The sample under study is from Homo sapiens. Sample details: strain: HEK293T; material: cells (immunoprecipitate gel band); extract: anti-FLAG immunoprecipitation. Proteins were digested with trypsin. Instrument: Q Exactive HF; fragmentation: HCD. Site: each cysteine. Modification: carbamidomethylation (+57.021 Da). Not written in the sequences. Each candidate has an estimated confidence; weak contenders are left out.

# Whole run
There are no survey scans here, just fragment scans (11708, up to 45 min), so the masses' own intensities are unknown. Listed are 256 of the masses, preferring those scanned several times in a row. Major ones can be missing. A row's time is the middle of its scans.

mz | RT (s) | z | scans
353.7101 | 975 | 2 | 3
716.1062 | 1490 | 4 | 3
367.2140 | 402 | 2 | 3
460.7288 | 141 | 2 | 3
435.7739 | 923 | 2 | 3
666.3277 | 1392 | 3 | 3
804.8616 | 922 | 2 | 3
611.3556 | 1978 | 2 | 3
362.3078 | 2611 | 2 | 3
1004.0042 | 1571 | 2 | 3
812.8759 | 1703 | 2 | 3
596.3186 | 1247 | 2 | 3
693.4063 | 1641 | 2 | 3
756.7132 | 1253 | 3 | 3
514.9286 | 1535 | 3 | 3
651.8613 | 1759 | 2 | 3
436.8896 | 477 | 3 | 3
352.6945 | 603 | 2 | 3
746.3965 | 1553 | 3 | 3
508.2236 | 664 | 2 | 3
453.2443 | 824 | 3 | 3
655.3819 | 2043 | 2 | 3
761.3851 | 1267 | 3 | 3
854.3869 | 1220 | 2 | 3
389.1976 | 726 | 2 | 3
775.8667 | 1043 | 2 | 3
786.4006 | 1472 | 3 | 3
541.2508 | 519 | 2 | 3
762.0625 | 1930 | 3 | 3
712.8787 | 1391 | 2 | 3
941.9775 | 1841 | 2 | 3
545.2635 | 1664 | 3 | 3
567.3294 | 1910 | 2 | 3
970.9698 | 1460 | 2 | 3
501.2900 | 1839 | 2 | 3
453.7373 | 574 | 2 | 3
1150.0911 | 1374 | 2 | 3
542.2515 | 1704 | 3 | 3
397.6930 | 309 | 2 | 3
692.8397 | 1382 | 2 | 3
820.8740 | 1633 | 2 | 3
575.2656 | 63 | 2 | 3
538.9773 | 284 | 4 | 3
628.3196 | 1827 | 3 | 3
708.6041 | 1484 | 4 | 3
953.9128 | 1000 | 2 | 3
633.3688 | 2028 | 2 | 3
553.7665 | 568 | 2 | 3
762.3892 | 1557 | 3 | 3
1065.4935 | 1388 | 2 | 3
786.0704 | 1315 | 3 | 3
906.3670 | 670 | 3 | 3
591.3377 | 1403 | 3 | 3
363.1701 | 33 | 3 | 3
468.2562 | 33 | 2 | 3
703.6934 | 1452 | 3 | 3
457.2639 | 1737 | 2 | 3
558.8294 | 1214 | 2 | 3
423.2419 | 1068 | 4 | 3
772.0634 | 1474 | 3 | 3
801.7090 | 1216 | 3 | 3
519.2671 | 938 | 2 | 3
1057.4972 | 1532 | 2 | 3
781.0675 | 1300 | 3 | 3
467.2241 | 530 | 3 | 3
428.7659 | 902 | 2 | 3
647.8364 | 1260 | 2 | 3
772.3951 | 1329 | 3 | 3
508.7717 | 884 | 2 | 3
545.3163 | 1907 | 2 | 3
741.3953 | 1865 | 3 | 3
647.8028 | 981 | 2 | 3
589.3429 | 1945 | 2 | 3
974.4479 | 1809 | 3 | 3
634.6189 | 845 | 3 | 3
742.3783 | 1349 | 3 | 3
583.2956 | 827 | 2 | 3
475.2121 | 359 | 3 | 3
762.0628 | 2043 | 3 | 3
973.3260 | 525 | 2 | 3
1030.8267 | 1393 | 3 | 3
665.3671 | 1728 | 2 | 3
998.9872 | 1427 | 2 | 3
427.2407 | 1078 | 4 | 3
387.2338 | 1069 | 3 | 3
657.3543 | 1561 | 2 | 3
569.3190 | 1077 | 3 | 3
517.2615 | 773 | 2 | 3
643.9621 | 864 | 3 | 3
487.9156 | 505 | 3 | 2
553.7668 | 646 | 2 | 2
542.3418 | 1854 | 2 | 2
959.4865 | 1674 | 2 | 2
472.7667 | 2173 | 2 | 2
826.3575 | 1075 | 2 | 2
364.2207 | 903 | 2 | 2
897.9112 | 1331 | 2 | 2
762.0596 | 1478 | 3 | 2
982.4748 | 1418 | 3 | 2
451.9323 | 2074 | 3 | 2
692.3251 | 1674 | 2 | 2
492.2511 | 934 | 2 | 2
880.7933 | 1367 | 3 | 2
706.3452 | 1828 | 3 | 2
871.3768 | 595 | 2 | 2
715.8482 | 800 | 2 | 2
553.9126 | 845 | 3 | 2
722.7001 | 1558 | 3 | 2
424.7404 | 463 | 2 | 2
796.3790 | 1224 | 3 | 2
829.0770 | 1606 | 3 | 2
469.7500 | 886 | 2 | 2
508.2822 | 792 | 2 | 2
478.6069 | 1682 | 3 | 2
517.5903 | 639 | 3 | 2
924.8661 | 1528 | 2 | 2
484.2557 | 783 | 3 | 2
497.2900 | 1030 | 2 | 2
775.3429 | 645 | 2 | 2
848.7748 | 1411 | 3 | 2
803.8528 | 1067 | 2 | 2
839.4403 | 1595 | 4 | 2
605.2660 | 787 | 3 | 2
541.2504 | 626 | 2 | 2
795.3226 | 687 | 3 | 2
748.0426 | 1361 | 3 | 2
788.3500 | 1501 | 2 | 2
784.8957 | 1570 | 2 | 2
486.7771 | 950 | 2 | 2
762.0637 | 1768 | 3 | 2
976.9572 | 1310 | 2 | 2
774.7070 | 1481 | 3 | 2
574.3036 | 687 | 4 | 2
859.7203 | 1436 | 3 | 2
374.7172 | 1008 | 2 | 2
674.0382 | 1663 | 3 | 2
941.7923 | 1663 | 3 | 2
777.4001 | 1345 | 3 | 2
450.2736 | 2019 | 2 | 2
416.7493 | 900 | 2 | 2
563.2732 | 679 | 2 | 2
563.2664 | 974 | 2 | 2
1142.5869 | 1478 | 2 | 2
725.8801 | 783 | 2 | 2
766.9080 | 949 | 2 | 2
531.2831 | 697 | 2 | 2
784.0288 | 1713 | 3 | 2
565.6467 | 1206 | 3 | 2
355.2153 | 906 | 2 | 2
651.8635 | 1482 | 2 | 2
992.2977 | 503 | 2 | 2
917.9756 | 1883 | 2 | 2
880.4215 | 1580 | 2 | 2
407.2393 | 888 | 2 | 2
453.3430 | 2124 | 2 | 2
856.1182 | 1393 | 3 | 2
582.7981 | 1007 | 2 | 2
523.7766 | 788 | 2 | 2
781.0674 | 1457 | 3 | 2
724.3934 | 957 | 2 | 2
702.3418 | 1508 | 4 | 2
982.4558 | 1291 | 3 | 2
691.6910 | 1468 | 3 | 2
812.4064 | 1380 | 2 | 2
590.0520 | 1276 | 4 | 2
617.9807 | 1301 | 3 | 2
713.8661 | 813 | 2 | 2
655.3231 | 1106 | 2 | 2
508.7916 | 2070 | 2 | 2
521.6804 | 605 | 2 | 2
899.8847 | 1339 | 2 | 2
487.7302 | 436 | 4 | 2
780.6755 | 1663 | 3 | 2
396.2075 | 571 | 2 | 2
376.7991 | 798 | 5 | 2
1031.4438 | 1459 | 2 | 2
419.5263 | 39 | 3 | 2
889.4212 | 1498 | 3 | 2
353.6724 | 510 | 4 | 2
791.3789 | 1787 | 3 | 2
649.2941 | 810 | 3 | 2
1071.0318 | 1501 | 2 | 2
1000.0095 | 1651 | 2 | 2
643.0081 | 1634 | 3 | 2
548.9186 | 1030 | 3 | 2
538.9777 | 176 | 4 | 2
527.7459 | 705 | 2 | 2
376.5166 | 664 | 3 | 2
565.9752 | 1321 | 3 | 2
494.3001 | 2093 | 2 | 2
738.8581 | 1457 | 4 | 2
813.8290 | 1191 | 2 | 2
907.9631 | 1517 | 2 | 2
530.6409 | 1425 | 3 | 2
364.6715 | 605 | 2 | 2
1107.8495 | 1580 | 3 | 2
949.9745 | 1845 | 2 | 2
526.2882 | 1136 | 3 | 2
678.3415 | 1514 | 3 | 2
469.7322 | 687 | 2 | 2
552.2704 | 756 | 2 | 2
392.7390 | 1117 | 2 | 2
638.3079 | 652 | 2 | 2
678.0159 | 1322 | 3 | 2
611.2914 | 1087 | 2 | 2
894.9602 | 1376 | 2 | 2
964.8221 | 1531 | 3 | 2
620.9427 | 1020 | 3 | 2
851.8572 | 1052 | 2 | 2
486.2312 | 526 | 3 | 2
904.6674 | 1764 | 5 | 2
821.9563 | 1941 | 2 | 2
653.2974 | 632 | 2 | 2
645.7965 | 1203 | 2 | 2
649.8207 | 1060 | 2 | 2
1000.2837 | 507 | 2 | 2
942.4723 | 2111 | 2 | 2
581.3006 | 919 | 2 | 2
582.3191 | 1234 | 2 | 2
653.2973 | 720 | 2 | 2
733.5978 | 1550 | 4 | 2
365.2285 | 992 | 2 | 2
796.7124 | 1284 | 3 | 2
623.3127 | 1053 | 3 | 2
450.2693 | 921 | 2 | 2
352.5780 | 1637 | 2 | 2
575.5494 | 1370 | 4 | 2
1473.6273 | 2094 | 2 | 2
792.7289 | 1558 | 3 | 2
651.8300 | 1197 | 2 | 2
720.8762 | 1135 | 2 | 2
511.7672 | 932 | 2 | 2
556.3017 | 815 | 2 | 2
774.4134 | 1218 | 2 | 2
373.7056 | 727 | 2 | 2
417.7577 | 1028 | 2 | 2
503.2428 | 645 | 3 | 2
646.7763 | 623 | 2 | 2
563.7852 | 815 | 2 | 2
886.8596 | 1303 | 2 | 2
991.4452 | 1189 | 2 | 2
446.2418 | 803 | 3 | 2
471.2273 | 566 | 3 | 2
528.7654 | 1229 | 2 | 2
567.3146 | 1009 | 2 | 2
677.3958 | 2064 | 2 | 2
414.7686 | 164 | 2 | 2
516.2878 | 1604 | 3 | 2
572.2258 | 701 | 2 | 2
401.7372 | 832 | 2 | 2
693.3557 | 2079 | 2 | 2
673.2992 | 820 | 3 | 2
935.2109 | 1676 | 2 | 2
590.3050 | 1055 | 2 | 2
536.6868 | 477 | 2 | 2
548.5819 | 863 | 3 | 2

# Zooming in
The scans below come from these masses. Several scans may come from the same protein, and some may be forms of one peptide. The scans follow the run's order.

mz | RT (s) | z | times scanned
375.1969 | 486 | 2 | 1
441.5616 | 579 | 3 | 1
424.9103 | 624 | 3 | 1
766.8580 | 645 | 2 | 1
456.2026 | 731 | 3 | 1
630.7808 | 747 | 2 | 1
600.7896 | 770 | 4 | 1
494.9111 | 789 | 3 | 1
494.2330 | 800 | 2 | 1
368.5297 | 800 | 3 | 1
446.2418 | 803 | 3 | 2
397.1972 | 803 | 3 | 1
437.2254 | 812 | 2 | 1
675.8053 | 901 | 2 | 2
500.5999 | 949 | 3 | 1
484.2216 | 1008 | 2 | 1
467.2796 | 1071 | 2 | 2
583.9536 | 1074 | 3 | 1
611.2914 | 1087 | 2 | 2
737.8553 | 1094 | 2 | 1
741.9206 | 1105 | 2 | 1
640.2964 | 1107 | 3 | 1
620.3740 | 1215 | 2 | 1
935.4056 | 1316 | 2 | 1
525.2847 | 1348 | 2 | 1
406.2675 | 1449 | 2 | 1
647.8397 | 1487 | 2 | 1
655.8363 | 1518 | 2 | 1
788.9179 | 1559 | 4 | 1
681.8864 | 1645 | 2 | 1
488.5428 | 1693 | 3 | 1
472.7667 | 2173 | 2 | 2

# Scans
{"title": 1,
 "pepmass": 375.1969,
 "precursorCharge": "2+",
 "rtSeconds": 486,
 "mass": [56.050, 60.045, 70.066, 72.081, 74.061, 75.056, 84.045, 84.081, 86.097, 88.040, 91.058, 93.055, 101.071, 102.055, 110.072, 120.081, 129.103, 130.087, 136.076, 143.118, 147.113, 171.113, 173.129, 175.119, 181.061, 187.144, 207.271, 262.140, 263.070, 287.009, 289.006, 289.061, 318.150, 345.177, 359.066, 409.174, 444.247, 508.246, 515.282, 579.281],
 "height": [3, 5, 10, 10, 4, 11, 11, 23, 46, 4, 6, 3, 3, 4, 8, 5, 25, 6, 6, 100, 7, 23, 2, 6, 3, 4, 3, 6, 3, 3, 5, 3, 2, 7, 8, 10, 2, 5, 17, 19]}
Annotation:
143.118 a2
86.097 imm L/I
129.103 y1-H2O
171.113 b2
84.081 imm K-NH3
579.281 y5
515.282 y5-CH4SO
409.174 y3
72.081 imm V
147.113 y1
345.177 y3-CH4SO
130.087 y1-NH3
262.140 y2
508.246 y4
88.040 imm D
263.070 internal M(ox)D
444.247 y4-CH4SO
318.150 internal AVM(ox)
Call: GIAVM(ox)DK
Chance of being right: 0.99

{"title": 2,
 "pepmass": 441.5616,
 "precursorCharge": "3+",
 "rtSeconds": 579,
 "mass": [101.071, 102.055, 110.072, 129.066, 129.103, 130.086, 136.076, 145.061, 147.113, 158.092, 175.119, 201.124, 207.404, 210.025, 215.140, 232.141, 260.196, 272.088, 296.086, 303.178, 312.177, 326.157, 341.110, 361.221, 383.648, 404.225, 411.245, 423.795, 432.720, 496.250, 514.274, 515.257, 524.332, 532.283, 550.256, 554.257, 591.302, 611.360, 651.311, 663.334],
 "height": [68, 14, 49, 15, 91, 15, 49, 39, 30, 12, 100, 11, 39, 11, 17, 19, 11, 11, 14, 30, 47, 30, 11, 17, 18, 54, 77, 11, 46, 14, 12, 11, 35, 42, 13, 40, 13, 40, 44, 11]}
Annotation:
175.119 y1
101.071 imm Q
404.225 y4
136.076 imm Y
532.283 y5
303.178 y3
232.141 y2
102.055 imm E
550.256 b4
514.274 y5-H2O
158.092 y1-NH3
663.334 b5
515.257 y5-NH3
Call: KYEELQQTAGR
Chance of being right: 0.99

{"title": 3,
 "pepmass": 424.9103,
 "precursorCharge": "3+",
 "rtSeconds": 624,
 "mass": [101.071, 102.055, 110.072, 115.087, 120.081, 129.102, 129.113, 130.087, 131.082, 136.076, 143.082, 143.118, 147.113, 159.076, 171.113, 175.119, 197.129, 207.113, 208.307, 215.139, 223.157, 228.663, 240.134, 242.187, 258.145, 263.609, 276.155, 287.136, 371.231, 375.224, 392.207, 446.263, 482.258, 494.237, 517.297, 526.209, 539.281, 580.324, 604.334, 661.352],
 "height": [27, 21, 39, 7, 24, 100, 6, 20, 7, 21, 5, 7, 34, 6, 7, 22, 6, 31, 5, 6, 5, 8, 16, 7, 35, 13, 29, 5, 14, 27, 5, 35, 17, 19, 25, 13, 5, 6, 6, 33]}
Annotation:
129.102 y1-H2O
258.145 y2-H2O
446.263 y4
147.113 y1
661.352 y7
276.155 y2
375.224 y3
101.071 imm Q
517.297 y5
102.055 imm E
130.087 y1-NH3
371.231 b3
242.187 b2
580.324 y11 2+
604.334 y6
287.136 internal GSAA
Call: LKELQGSAAVEK
Chance of being right: 0.99

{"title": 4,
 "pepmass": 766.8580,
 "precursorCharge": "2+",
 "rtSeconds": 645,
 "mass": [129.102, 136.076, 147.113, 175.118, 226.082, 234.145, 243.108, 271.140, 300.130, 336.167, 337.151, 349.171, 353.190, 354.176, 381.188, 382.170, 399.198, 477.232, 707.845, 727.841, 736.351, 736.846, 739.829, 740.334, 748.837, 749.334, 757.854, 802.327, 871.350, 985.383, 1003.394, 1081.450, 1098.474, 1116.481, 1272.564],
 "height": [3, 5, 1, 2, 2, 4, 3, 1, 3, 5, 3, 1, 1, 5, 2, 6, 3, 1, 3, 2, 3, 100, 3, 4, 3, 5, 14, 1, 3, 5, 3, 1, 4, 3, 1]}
Annotation: no ion series assigned
Call: unassigned

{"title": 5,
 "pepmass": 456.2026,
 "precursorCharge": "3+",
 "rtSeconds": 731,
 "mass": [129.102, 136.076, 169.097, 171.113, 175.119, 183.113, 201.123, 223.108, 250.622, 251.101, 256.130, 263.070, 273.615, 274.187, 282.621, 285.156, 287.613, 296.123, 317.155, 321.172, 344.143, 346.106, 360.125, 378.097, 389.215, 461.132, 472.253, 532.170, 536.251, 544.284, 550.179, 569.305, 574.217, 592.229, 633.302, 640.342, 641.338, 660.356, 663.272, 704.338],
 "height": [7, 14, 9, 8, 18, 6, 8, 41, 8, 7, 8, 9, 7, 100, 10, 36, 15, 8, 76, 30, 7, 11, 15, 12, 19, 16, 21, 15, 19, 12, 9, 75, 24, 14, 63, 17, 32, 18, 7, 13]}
Annotation:
274.187 y2
317.155 y5 2+
569.305 y5-CH4SO
633.302 y5
285.156 y5-CH4SO 2+
574.217 b5-H2O
472.253 y4-CH4SO
536.251 y4
389.215 y3
175.119 y1
640.342 y6-CH4SO
360.125 internal PM(ox)D
592.229 b5
704.338 y6
378.097 internal DDM(ox)
169.097 internal AP
263.070 internal DM(ox)
201.123 a2
344.143 b3
663.272 b6
Call: IDDM(ox)TAAPM(ox)DVR
Chance of being right: 0.99

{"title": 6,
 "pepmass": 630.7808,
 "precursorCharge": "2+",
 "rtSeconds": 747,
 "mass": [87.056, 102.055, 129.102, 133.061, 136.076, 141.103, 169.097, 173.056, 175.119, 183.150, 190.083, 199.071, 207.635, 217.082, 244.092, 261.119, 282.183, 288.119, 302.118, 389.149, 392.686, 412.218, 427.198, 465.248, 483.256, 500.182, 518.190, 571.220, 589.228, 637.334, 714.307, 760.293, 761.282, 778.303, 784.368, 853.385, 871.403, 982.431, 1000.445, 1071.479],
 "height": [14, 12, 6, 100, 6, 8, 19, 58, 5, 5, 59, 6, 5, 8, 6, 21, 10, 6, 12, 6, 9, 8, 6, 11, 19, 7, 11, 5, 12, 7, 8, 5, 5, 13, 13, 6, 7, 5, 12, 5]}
Annotation:
133.061 y1
190.083 y2
173.056 y2-NH3
261.119 y3
483.256 b5
169.097 b2
87.056 imm N
778.303 y8
784.368 b8
589.228 internal PGM(ox)SEA
102.055 imm E
1000.445 b10
302.118 internal PGM(ox)
518.190 internal PGM(ox)SE
465.248 b5-H2O
282.183 b3
141.103 a2
412.218 internal PISN
217.082 internal SE
714.307 y8-CH4SO
871.403 b9
637.334 b7
288.119 internal SEA
389.149 internal PGM(ox)S
244.092 y3-NH3
199.071 internal SE-H2O
853.385 b9-H2O
1071.479 b11
761.282 y8-NH3
982.431 b10-H2O
760.293 y8-H2O
Call: APISNPGM(ox)SEAGN
Chance of being right: 0.98

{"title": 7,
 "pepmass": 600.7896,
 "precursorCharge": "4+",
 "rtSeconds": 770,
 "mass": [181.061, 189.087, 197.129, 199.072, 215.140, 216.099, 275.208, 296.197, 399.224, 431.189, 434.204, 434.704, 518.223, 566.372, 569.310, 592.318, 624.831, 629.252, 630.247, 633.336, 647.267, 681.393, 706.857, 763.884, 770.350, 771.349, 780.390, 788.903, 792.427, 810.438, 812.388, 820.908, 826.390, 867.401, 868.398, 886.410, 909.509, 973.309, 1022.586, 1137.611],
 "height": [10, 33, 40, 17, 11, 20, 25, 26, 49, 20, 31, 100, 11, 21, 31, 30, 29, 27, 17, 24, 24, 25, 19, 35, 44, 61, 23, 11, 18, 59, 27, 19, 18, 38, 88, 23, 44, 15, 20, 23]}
Annotation:
810.438 y6
909.509 y7
763.884 y12 2+
189.087 b2
569.310 y9 2+
624.831 y10-NH3 2+
629.252 b6-H2O
812.388 y13-NH3 2+
681.393 y5
275.208 y2
633.336 y10 2+
647.267 b6
1137.611 y9
566.372 y4
1022.586 y8
431.189 b4
216.099 internal SQ
706.857 y11 2+
820.908 y13 2+
792.427 y6-H2O
630.247 b6-NH3
788.903 y13-CH4SO 2+
518.223 b5
Call: TSQNSELNNM(ox)QDLVEDYKKK
Chance of being right: 0.99

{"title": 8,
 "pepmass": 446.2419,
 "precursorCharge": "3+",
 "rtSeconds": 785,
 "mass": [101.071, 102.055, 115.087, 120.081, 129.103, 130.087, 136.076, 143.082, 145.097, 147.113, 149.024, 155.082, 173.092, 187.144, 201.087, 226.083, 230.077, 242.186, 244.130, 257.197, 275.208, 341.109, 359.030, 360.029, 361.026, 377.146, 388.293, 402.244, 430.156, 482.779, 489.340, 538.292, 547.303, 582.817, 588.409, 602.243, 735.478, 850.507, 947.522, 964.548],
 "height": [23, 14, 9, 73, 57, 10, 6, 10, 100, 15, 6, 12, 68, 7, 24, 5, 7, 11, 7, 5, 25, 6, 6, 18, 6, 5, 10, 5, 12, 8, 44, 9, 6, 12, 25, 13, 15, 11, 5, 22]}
Annotation:
145.097 a2
120.081 imm F
173.092 b2
129.103 y1-H2O
489.340 y4
588.409 y5
275.208 y2
201.087 internal AE
964.548 y8
735.478 y6
147.113 y1
102.055 imm E
602.243 b6
582.817 y10 2+
155.082 b2-H2O
430.156 internal AEND
850.507 y7
242.186 internal LK
130.087 y1-NH3
388.293 y3
143.082 internal AA
538.292 y9-H2O 2+
115.087 internal AA-CO
482.779 y8 2+
244.130 b3
230.077 internal ND
547.303 y9 2+
377.146 internal NDF
947.522 y8-NH3
257.197 y2-H2O
Call: TAAENDFVTLKK
Chance of being right: 0.99

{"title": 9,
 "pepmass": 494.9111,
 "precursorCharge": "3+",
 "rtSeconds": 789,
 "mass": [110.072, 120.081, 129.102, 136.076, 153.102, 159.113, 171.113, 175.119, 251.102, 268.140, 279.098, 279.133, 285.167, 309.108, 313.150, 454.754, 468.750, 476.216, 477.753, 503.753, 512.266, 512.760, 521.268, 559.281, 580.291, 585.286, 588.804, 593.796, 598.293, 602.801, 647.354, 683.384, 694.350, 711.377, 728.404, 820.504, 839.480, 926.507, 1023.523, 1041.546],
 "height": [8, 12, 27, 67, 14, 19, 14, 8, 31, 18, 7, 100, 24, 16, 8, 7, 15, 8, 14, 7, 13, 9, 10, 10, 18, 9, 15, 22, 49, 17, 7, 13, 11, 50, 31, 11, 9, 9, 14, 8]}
Annotation:
279.133 y2
136.076 imm Y
711.377 b6
598.293 b5
251.102 internal YS
285.167 b2
593.796 b10-H2O 2+
268.140 b2-NH3
602.801 b10 2+
468.750 b8-H2O 2+
477.753 b8 2+
683.384 a6
694.350 b6-NH3
559.281 b9 2+
839.480 b7
279.098 internal DY
Call: QRPSEIKDYSPY
Chance of being right: 0.99

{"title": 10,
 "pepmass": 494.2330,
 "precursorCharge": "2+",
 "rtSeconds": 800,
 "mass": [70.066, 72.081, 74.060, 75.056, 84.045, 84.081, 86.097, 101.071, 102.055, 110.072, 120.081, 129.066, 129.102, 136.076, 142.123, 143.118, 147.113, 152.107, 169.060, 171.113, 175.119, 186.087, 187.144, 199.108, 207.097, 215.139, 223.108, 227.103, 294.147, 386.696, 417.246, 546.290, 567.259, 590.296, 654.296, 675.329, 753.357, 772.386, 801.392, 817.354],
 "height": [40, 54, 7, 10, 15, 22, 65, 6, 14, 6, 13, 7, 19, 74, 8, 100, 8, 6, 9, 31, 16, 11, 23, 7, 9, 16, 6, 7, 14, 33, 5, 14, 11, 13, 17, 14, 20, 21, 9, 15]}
Annotation:
143.118 a2
136.076 imm Y
72.081 imm V
171.113 b2
84.081 imm K-NH3
753.357 y6-CH4SO
129.102 y1-H2O
654.296 y5
817.354 y6
294.147 y2
590.296 y5-CH4SO
567.259 y4
147.113 y1
Call: AVYSSWM(ox)K
Chance of being right: 0.99

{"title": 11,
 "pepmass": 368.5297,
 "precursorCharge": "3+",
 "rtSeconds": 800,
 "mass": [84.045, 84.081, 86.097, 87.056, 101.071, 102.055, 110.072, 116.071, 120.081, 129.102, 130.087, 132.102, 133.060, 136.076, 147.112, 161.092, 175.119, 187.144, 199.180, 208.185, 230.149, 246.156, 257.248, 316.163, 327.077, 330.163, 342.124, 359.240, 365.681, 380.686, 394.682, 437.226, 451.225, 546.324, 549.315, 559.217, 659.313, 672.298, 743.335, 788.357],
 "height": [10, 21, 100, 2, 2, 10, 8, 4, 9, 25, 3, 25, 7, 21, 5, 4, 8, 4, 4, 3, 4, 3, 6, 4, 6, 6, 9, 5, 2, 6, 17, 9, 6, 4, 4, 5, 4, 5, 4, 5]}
Annotation:
86.097 imm L/I
132.102 y1
136.076 imm Y
84.081 imm K-NH3
394.682 b6 2+
102.055 imm E
84.045 imm E-H2O
110.072 imm H
330.163 b5 2+
451.225 b7 2+
788.357 b6
559.217 internal YEHE
659.313 b5
230.149 b2
Call: TKYEHELAL
Chance of being right: 0.98

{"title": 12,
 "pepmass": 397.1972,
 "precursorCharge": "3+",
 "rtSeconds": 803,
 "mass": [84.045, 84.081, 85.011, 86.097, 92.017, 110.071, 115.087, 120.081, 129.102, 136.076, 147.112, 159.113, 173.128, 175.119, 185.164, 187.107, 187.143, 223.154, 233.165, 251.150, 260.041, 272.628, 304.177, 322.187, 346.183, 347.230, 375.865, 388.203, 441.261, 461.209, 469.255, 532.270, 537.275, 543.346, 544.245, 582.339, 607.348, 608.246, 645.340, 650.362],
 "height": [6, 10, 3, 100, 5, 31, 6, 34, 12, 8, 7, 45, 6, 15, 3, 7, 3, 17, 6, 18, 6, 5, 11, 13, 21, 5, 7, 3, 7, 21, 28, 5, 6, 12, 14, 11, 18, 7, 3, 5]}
Annotation:
86.097 imm L/I
120.081 imm F
110.071 imm H
469.255 b4
461.209 y4
346.183 y3
251.150 b2
223.154 a2
175.119 y1
544.245 y5-CH4SO
322.187 b3
304.177 b3-H2O
582.339 b5
608.246 y5
441.261 a4
375.865 parent-CH4SO 3+
Call: HIAFIM(ox)DGNR
Chance of being right: 0.99

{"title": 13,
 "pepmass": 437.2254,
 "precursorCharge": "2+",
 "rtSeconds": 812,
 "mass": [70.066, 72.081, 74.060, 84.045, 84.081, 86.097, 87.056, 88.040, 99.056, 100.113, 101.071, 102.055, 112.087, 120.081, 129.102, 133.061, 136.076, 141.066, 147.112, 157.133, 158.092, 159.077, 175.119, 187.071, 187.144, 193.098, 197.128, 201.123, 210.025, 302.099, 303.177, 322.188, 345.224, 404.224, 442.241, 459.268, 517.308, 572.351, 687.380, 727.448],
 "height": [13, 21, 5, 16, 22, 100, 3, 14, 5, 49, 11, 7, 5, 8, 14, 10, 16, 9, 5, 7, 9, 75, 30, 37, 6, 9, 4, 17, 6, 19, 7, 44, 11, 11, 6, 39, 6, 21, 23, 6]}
Annotation: no ion series assigned
Call: not identified

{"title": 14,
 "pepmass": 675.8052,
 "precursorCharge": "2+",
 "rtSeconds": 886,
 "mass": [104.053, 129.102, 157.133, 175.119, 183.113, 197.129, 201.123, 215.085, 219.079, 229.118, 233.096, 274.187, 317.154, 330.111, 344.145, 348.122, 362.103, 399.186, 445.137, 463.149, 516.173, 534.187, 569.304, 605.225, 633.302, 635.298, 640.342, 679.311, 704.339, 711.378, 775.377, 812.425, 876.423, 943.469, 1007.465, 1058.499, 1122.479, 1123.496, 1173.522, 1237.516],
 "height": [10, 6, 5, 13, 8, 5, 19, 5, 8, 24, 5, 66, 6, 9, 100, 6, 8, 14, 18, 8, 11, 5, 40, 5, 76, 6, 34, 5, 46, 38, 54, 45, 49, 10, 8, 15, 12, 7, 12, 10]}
Against scan 5, the neutral mass is about 15.99 Da lighter. Shared peaks include that scan's b3, y1, y2, y5 and y6.
Annotation:
344.145 b3
633.302 y5
274.187 y2
775.377 y7
876.423 y8
704.339 y6
812.425 y8-CH4SO
569.304 y5-CH4SO
711.378 y7-CH4SO
640.342 y6-CH4SO
229.118 b2
201.123 a2
1058.499 y10-CH4SO
175.119 y1
1173.522 y11-CH4SO
104.053 imm M
943.469 y9-CH4SO
1237.516 y11
330.111 internal DMT-H2O
1007.465 y9
463.149 internal DDMT
362.103 internal DDM
348.122 internal DMT
215.085 internal MT-H2O
233.096 internal MT
Call: IDDMTAAPM(ox)DVR
Chance of being right: 0.99

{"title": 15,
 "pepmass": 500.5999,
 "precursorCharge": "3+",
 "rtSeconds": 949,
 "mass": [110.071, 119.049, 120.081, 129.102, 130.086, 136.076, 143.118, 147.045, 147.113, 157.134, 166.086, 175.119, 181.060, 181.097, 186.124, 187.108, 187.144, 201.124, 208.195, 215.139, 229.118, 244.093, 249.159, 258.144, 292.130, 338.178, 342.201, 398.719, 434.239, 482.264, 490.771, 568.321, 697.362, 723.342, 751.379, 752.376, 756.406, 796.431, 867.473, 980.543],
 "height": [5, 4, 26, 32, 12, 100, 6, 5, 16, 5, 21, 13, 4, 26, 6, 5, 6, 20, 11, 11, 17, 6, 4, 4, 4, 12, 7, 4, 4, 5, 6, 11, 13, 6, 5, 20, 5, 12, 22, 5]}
Annotation:
136.076 imm Y
129.102 y1-H2O
867.473 y8
201.124 internal DL-CO
229.118 internal DL
147.113 y1
697.362 y6
796.431 y7
130.086 y1-NH3
568.321 y5
342.201 internal DLL
244.093 internal QD
482.264 y9-NH3 2+
110.071 imm H
980.543 y9
434.239 y8 2+
292.130 b2
398.719 y7 2+
Call: YQDLLAVEHQGVK
Chance of being right: 0.99

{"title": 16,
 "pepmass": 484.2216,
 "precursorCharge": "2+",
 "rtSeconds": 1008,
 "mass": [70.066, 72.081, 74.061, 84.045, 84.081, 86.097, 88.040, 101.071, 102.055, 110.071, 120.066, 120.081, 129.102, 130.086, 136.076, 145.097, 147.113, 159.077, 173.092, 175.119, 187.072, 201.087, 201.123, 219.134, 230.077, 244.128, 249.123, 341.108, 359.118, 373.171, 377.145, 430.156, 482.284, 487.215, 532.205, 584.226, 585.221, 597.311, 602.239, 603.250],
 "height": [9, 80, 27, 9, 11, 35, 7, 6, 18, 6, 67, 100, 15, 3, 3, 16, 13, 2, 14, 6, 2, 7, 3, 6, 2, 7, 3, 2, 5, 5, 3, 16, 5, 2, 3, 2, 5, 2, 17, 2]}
Relative to scan 8, this peptide measures about 369.28 Da lighter. Recurring here: that scan's b2, b3 and b6. Shifted by that mass: scan 8's y4 to 120.066 (y1 here), y5 to 219.134 (y2 here).
Annotation:
120.081 imm F
72.081 imm V
120.066 y1
74.061 a1
102.055 y1-H2O
602.239 b6
145.097 a2
430.156 internal AEND
173.092 b2
84.045 imm E-H2O
201.087 internal AE
244.128 b3
88.040 imm D
219.134 y2
585.221 b6-NH3
373.171 b4
359.118 internal END
201.123 y2-H2O
377.145 internal NDF
584.226 b6-H2O
487.215 b5
230.077 internal ND
341.108 internal END-H2O
Call: TAAENDFVT
Chance of being right: 0.99

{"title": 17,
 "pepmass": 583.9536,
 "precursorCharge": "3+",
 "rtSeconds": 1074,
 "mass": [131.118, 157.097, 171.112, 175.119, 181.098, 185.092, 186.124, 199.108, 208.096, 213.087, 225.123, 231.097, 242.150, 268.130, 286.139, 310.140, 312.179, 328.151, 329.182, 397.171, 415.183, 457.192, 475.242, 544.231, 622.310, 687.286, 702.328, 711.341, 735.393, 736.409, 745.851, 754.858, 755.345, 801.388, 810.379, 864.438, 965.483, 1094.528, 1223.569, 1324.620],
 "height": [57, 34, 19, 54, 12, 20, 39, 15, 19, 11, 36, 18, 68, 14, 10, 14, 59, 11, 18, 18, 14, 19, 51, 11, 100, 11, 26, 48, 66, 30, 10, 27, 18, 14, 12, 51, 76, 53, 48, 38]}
Annotation:
622.310 y4
965.483 y7
242.150 b2
735.393 y5
312.179 y2
175.119 y1
1094.528 y8
475.242 y3
864.438 y6
1223.569 y9
711.341 y11 2+
1324.620 y10
225.123 b2-NH3
157.097 internal SP-CO
754.858 y12 2+
702.328 y11-H2O 2+
185.092 internal SP
171.112 internal PT-CO
457.192 internal PTEE
329.182 b3
231.097 internal TE
199.108 internal PT
415.183 internal SPTE
268.130 internal SPT-H2O
310.140 internal PTE-H2O
810.379 y13-NH3 2+
181.098 internal PT-H2O
213.087 internal TE-H2O
687.286 internal PTEETE
328.151 internal PTE
745.851 y12-H2O 2+
286.139 internal SPT
Call: IQSPTEETEIFYHR
Chance of being right: 0.99

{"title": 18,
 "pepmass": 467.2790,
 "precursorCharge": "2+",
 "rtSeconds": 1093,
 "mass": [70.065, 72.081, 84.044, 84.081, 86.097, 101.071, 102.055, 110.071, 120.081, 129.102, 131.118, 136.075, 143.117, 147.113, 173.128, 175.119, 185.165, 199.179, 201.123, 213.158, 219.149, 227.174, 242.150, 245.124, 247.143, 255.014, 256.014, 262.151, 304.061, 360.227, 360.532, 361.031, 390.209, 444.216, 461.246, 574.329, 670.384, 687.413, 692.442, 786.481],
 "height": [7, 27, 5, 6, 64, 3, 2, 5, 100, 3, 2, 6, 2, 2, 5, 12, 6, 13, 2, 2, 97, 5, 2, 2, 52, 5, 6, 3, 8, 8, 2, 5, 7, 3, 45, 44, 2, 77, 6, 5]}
Annotation:
120.081 imm F
219.149 a2
687.413 y6
86.097 imm L/I
247.143 b2
461.246 y4
574.329 y5
72.081 imm V
199.179 internal LL-CO
175.119 y1
360.227 b3
390.209 y3
185.165 internal VL-CO
227.174 internal LL
786.481 y7
84.044 imm Q-NH3
101.071 imm Q
262.151 y2
444.216 y4-NH3
213.158 internal VL
245.124 y2-NH3
670.384 y6-NH3
Call: FVLLAQSR
Chance of being right: 0.99

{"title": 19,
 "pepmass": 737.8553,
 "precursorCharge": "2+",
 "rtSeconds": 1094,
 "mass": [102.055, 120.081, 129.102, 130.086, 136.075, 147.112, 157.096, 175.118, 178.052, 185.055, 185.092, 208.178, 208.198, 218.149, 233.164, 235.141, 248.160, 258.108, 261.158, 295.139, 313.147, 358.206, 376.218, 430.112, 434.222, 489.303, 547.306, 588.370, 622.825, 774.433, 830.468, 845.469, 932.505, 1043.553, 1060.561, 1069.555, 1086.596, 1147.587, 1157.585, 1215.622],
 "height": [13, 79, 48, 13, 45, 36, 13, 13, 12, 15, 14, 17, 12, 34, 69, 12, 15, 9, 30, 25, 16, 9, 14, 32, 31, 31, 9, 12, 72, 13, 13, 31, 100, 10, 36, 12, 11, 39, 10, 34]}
Annotation: no ion series assigned
Call: unassigned
Part of the spectrum fits: FLEQQNQVLQTK/2 at m/z 738.40, with y1 147.112, y2 248.160, b2 261.158, y3 376.218, y4 489.303, y5 588.370, y7 830.468, y9 1086.596

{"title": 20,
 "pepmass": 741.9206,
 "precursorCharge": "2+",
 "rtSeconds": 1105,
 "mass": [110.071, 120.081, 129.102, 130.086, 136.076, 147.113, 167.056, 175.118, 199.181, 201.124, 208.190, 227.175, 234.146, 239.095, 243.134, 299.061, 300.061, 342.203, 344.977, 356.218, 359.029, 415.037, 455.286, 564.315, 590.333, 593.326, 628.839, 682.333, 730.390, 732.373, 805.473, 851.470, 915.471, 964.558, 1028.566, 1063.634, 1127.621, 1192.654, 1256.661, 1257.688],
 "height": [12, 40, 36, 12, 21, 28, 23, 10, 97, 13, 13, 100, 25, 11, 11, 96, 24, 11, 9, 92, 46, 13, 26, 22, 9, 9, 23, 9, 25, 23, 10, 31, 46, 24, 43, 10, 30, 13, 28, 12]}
Annotation:
227.175 b2
199.181 a2
356.218 b3
915.471 y8
1028.566 y9
129.102 y1-H2O
851.470 y8-CH4SO
1127.621 y10
1256.661 y11
147.113 y1
455.286 b4
234.146 y2
730.390 y6
964.558 y9-CH4SO
628.839 y11 2+
564.315 y10 2+
201.124 internal LS
110.071 imm H
130.086 y1-NH3
243.134 internal LE
342.203 internal LEV
593.326 y5
Call: ILEVINAHM(ox)VLSK
Chance of being right: 0.99

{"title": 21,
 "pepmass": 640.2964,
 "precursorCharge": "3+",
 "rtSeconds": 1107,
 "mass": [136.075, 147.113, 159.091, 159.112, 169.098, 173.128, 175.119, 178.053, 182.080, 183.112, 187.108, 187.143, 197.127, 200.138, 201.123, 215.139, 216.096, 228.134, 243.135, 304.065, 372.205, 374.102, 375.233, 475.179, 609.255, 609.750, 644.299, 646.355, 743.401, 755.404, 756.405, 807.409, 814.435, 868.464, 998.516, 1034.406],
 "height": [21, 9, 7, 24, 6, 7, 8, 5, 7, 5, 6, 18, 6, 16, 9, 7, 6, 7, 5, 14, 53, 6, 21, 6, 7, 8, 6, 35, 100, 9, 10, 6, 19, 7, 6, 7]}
Annotation:
743.401 y7
372.205 y7 2+
646.355 y6
375.233 y3
814.435 y8
201.123 internal LS
175.119 y1
1034.406 b10
173.128 internal LS-CO
216.096 b3
169.098 internal AP
183.112 internal LS-H2O
Call: TGGDVNVEM(ox)DAAPGVDLSR
Chance of being right: 0.90

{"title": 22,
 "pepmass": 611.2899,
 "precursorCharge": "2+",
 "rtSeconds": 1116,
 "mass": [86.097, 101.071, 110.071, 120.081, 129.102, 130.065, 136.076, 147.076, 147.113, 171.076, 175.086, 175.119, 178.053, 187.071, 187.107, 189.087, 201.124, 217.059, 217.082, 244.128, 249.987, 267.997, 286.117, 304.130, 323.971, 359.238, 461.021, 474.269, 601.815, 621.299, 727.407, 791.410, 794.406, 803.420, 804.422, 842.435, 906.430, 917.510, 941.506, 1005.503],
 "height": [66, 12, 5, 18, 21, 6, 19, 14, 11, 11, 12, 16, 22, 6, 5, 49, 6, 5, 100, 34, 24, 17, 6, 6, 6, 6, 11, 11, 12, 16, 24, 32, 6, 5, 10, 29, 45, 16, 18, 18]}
Annotation:
217.082 b2
86.097 imm L/I
189.087 a2
906.430 y8
791.410 y7
842.435 y8-CH4SO
727.407 y7-CH4SO
1005.503 y9
941.506 y9-CH4SO
175.119 y1
621.299 y5
474.269 y4
359.238 y3
Call: SEVDGLM(ox)DLAR
Chance of being right: 0.99

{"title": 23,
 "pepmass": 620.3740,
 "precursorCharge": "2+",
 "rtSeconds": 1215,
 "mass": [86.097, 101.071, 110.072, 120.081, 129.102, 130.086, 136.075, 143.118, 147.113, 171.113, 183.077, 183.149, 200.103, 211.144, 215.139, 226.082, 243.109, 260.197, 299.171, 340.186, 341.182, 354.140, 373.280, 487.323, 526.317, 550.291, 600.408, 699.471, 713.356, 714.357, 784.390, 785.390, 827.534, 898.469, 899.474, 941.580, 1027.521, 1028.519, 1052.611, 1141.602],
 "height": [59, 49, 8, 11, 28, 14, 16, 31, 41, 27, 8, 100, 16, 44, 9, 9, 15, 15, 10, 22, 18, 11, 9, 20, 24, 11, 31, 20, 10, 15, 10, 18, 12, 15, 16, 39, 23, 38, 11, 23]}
Annotation:
86.097 imm L/I
101.071 imm Q
147.113 y1
941.580 y8
143.118 a2
600.408 y5
129.102 y1-H2O
171.113 b2
699.471 y6
487.323 y4
260.197 y2
130.086 y1-NH3
827.534 y7
1052.611 y9-NH3
299.171 b3
373.280 y3
Call: VAQNQVLNLIK
Chance of being right: 0.99

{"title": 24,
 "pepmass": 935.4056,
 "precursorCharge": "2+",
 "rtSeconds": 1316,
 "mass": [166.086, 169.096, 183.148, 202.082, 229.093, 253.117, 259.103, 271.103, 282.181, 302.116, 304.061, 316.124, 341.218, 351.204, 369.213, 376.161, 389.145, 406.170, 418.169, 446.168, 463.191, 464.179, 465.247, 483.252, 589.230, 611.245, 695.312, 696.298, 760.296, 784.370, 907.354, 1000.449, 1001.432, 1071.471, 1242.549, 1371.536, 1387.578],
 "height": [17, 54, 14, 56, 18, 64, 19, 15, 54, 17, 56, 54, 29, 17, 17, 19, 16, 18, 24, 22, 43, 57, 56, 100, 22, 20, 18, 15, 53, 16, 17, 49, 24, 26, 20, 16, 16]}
Relative to scan 6, the neutral mass is about 609.25 Da heavier. Shared peaks include scan 6's b2, b3, b5, b8, b10 and b11. Moved by the same mass: that scan's y8 to 1387.578 (y14 here).
Annotation:
483.252 b5
253.117 y2
464.179 y5-NH3
202.082 internal SN
465.247 b5-H2O
169.096 b2
316.124 internal GGNS
282.181 b3
1000.449 b10
463.191 y5-H2O
341.218 a4
1071.471 b11
589.230 internal PGM(ox)SEA
611.245 y6-NH3
1242.549 b13
376.161 internal GNFG
259.103 internal GNS
229.093 internal GGN
406.170 y4-H2O
166.086 y1
302.116 internal PGM(ox)
369.213 b4
351.204 b4-H2O
784.370 b8
1387.578 y14
Call: APISNPGM(ox)SEAGNFGGNSF
Chance of being right: 0.95

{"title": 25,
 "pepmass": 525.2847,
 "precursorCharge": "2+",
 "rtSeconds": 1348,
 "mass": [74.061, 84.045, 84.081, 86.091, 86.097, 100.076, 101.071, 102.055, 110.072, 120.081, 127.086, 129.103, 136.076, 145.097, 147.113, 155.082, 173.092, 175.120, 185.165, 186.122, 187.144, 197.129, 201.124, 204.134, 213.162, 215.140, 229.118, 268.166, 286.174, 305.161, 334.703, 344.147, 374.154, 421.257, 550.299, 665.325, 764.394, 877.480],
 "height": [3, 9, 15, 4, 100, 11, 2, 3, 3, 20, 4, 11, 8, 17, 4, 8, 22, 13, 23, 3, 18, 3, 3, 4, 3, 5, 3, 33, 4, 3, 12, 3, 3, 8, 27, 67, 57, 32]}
Annotation:
86.097 imm L/I
665.325 y5
764.394 y6
268.166 b3-H2O
877.480 y7
550.299 y4
185.165 internal LV-CO
173.092 b2
120.081 imm F
187.144 internal TL-CO
145.097 a2
175.120 y1
84.045 imm E-H2O
421.257 y3
155.082 b2-H2O
215.140 internal TL
286.174 b3
213.162 internal LV
201.124 internal EV-CO
74.061 imm T
197.129 internal TL-H2O
344.147 internal VDE
229.118 internal EV
305.161 y2-NH3
102.055 imm E
Call: ATLVDEVFR
Chance of being right: 0.99

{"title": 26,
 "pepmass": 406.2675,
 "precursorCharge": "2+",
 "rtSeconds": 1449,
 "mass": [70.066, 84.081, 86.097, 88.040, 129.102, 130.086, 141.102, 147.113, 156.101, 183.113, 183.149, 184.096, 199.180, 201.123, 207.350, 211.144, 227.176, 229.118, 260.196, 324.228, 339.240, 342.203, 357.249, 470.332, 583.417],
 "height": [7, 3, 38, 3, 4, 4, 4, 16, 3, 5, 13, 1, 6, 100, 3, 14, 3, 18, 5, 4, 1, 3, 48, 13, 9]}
Annotation:
201.123 a2
357.249 y3
86.097 imm L/I
229.118 b2
147.113 y1
211.144 internal LP
183.149 internal LP-CO
470.332 y4
583.417 y5
70.066 imm P
199.180 internal LL-CO
260.196 y2
324.228 internal LLP
129.102 y1-H2O
130.086 y1-NH3
88.040 a1
342.203 b3
227.176 internal LL
84.081 imm K-NH3
339.240 y3-H2O
Call: DLLLPIK
Chance of being right: 0.95

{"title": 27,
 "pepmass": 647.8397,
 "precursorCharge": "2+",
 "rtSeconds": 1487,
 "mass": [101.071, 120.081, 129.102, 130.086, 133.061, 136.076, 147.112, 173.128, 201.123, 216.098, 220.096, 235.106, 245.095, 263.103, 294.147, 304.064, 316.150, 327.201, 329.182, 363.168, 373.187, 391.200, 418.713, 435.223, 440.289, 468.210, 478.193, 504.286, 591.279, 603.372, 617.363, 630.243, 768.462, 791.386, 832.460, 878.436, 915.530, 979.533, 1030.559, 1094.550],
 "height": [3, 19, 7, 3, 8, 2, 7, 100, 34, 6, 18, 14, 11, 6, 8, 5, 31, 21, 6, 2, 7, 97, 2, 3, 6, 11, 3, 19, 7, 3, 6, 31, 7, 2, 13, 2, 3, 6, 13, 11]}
Annotation:
391.200 y3
327.201 y3-CH4SO
504.286 y4
147.112 y1
129.102 y1-H2O
591.279 b5
373.187 y3-H2O
440.289 y4-CH4SO
617.363 y5
130.086 y1-NH3
136.076 imm Y
791.386 b7
Call: ANYLESILM(ox)PK
Chance of being right: 0.65
Also possible: ANYLESILPM(ox)K, probability 0.30
Two adjacent residues could be the other way round.

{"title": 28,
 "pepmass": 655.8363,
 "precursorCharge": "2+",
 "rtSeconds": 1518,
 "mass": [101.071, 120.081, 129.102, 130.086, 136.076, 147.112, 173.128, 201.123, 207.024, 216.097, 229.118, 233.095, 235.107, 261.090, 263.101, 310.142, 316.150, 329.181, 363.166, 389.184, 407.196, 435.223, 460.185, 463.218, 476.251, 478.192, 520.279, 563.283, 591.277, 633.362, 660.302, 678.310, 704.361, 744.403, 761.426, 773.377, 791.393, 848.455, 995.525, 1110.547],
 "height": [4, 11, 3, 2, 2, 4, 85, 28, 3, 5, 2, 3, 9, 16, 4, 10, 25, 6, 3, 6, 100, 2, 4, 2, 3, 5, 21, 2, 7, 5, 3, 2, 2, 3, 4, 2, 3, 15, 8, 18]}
Annotation:
407.196 y3
520.279 y4
591.277 b5
389.184 y3-H2O
633.362 y5
147.112 y1
791.393 b7
660.302 b6-H2O
129.102 y1-H2O
773.377 b7-H2O
130.086 y1-NH3
678.310 b6
563.283 a5
136.076 imm Y
Call: ANYLESILM(diox)PK
Chance of being right: 0.35
Also possible: ANYLESILPM(diox)K, probability 0.35
Two adjacent residues could be the other way round.

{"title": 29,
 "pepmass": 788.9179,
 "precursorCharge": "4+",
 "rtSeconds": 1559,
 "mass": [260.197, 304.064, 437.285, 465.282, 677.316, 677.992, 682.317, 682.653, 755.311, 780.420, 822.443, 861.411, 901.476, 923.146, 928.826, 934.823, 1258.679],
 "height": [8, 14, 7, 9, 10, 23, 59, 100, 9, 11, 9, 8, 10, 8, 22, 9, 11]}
Annotation: no ion series assigned
Call: unknown

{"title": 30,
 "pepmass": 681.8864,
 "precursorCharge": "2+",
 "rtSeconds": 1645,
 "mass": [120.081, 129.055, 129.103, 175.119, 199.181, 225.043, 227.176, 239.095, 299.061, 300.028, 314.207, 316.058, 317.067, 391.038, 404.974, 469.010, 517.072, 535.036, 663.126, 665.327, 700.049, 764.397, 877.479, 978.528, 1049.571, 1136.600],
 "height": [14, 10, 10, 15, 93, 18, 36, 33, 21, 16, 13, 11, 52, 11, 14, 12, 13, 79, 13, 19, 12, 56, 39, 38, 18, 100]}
Relative to scan 25, this peptide measures about 313.20 Da heavier. The peaks in common include that scan's y1, y5, y6 and y7.
Annotation:
1136.600 y10
199.181 a2
764.397 y6
877.479 y7
978.528 y8
227.176 b2
665.327 y5
1049.571 y9
175.119 y1
120.081 imm F
314.207 b3
Call: LLSATLVDEVFR
Chance of being right: 0.99

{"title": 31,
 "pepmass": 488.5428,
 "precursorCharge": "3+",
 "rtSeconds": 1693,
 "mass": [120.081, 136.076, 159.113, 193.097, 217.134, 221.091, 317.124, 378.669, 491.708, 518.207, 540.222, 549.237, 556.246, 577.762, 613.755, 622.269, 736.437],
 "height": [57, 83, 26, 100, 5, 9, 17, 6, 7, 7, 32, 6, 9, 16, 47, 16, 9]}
Annotation: no ion series assigned
Call: unassigned

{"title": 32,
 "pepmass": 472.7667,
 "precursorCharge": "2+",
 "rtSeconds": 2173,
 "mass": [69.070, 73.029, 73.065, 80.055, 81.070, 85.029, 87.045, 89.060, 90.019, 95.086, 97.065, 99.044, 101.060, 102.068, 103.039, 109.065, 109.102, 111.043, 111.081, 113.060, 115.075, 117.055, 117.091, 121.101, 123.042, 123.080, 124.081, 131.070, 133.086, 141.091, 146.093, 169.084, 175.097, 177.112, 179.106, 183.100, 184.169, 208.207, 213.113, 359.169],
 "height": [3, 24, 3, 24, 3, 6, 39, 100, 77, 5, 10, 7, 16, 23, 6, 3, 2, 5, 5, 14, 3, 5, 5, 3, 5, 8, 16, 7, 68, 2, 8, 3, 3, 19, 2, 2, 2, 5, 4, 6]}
Annotation: no ion series assigned
Call: unknown

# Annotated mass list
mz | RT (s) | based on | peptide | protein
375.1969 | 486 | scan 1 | GIAVM(ox)DK | SFXN4 (or a close relative)
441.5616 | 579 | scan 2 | KYEELQQTAGR | KRT5 (or a close relative), a contaminant
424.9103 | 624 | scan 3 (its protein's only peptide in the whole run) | LKELQGSAAVEK | ABHD6 (rests on one peptide)
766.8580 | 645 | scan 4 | unknown | -
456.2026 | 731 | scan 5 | IDDM(ox)TAAPM(ox)DVR | RPA2
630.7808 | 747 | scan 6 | APISNPGM(ox)SEAGN | RPA2
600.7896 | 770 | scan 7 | TSQNSELNNM(ox)QDLVEDYKKK | KRT2 (or a close relative), a contaminant
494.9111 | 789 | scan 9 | QRPSEIKDYSPY | KRT16 (or a close relative), a contaminant
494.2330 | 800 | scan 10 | AVYSSWM(ox)K | PECR
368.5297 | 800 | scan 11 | TKYEHELAL | KRT16 (or a close relative), a contaminant
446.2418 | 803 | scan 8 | TAAENDFVTLKK | KRT2 (or a close relative), a contaminant
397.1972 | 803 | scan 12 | HIAFIM(ox)DGNR | DHDDS
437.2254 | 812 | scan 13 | unknown | -
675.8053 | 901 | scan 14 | IDDMTAAPM(ox)DVR | RPA2
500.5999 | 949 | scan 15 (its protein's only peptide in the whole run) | YQDLLAVEHQGVK | SETD9 (rests on one peptide)
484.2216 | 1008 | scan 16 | TAAENDFVT | KRT2 (or a close relative), a contaminant
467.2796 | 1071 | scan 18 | FVLLAQSR | MTARC1
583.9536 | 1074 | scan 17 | IQSPTEETEIFYHR | SFXN4
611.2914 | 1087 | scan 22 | SEVDGLM(ox)DLAR | DHDDS
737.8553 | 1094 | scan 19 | unknown | -
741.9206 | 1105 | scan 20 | ILEVINAHM(ox)VLSK | RPA2
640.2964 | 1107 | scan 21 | TGGDVNVEM(ox)DAAPGVDLSR | KRT16 (or a close relative), a contaminant
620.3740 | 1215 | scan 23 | VAQNQVLNLIK | RPA2
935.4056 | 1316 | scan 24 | APISNPGM(ox)SEAGNFGGNSF | RPA2
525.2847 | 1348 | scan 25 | ATLVDEVFR | RPA2
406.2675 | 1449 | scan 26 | DLLLPIK | MTARC1
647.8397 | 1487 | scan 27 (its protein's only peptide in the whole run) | ANYLESILM(ox)PK (uncertain) | C2CD6, if the peptide is right (rests on one peptide)
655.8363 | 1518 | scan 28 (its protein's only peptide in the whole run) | ANYLESILM(diox)PK (only a guess) | C2CD6, if the peptide is right (rests on one peptide)
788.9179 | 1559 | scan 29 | unknown | -
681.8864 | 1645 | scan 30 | LLSATLVDEVFR | RPA2
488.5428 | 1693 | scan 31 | unknown | -
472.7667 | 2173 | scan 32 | unknown | -

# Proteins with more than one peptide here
- Scans 1 and 17: 2 peptides of Sideroflexin-4 (SFXN4, Q6P4A7). These scans cover residues 224-230 and 322-335 of its 337 residues. 1 of the peptides could also come from a close relative.
- Scans 5, 6, 14, 20, 23, 24, 25 and 30: 7 peptides of Replication protein A 32 kDa subunit (RPA2, P15927). These scans cover residues 54-65, 94-105, 159-171, 181-199 and 207-217 of its 270 residues.
- Scans 7, 8 and 16: 3 peptides of Keratin, type II cytoskeletal 2 epidermal (KRT2, P35908), a common contaminant. These scans cover residues 248-267 and 276-287 of its 639 residues.
- Scans 9, 11 and 21: 3 peptides of Keratin, type I cytoskeletal 16 (KRT16, P08779), a common contaminant. These scans cover residues 156-167, 204-212 and 266-284 of its 473 residues.
- Scans 12 and 22: 2 peptides of Dehydrodolichyl diphosphate synthase complex subunit DHDDS (DHDDS, Q86SQ9). These scans cover residues 28-37 and 88-98 of its 333 residues.
- Scans 18 and 26: 2 peptides of Mitochondrial amidoxime-reducing component 1 (MTARC1, Q5VT66). These scans cover residues 12-19 and 133-139 of its 337 residues.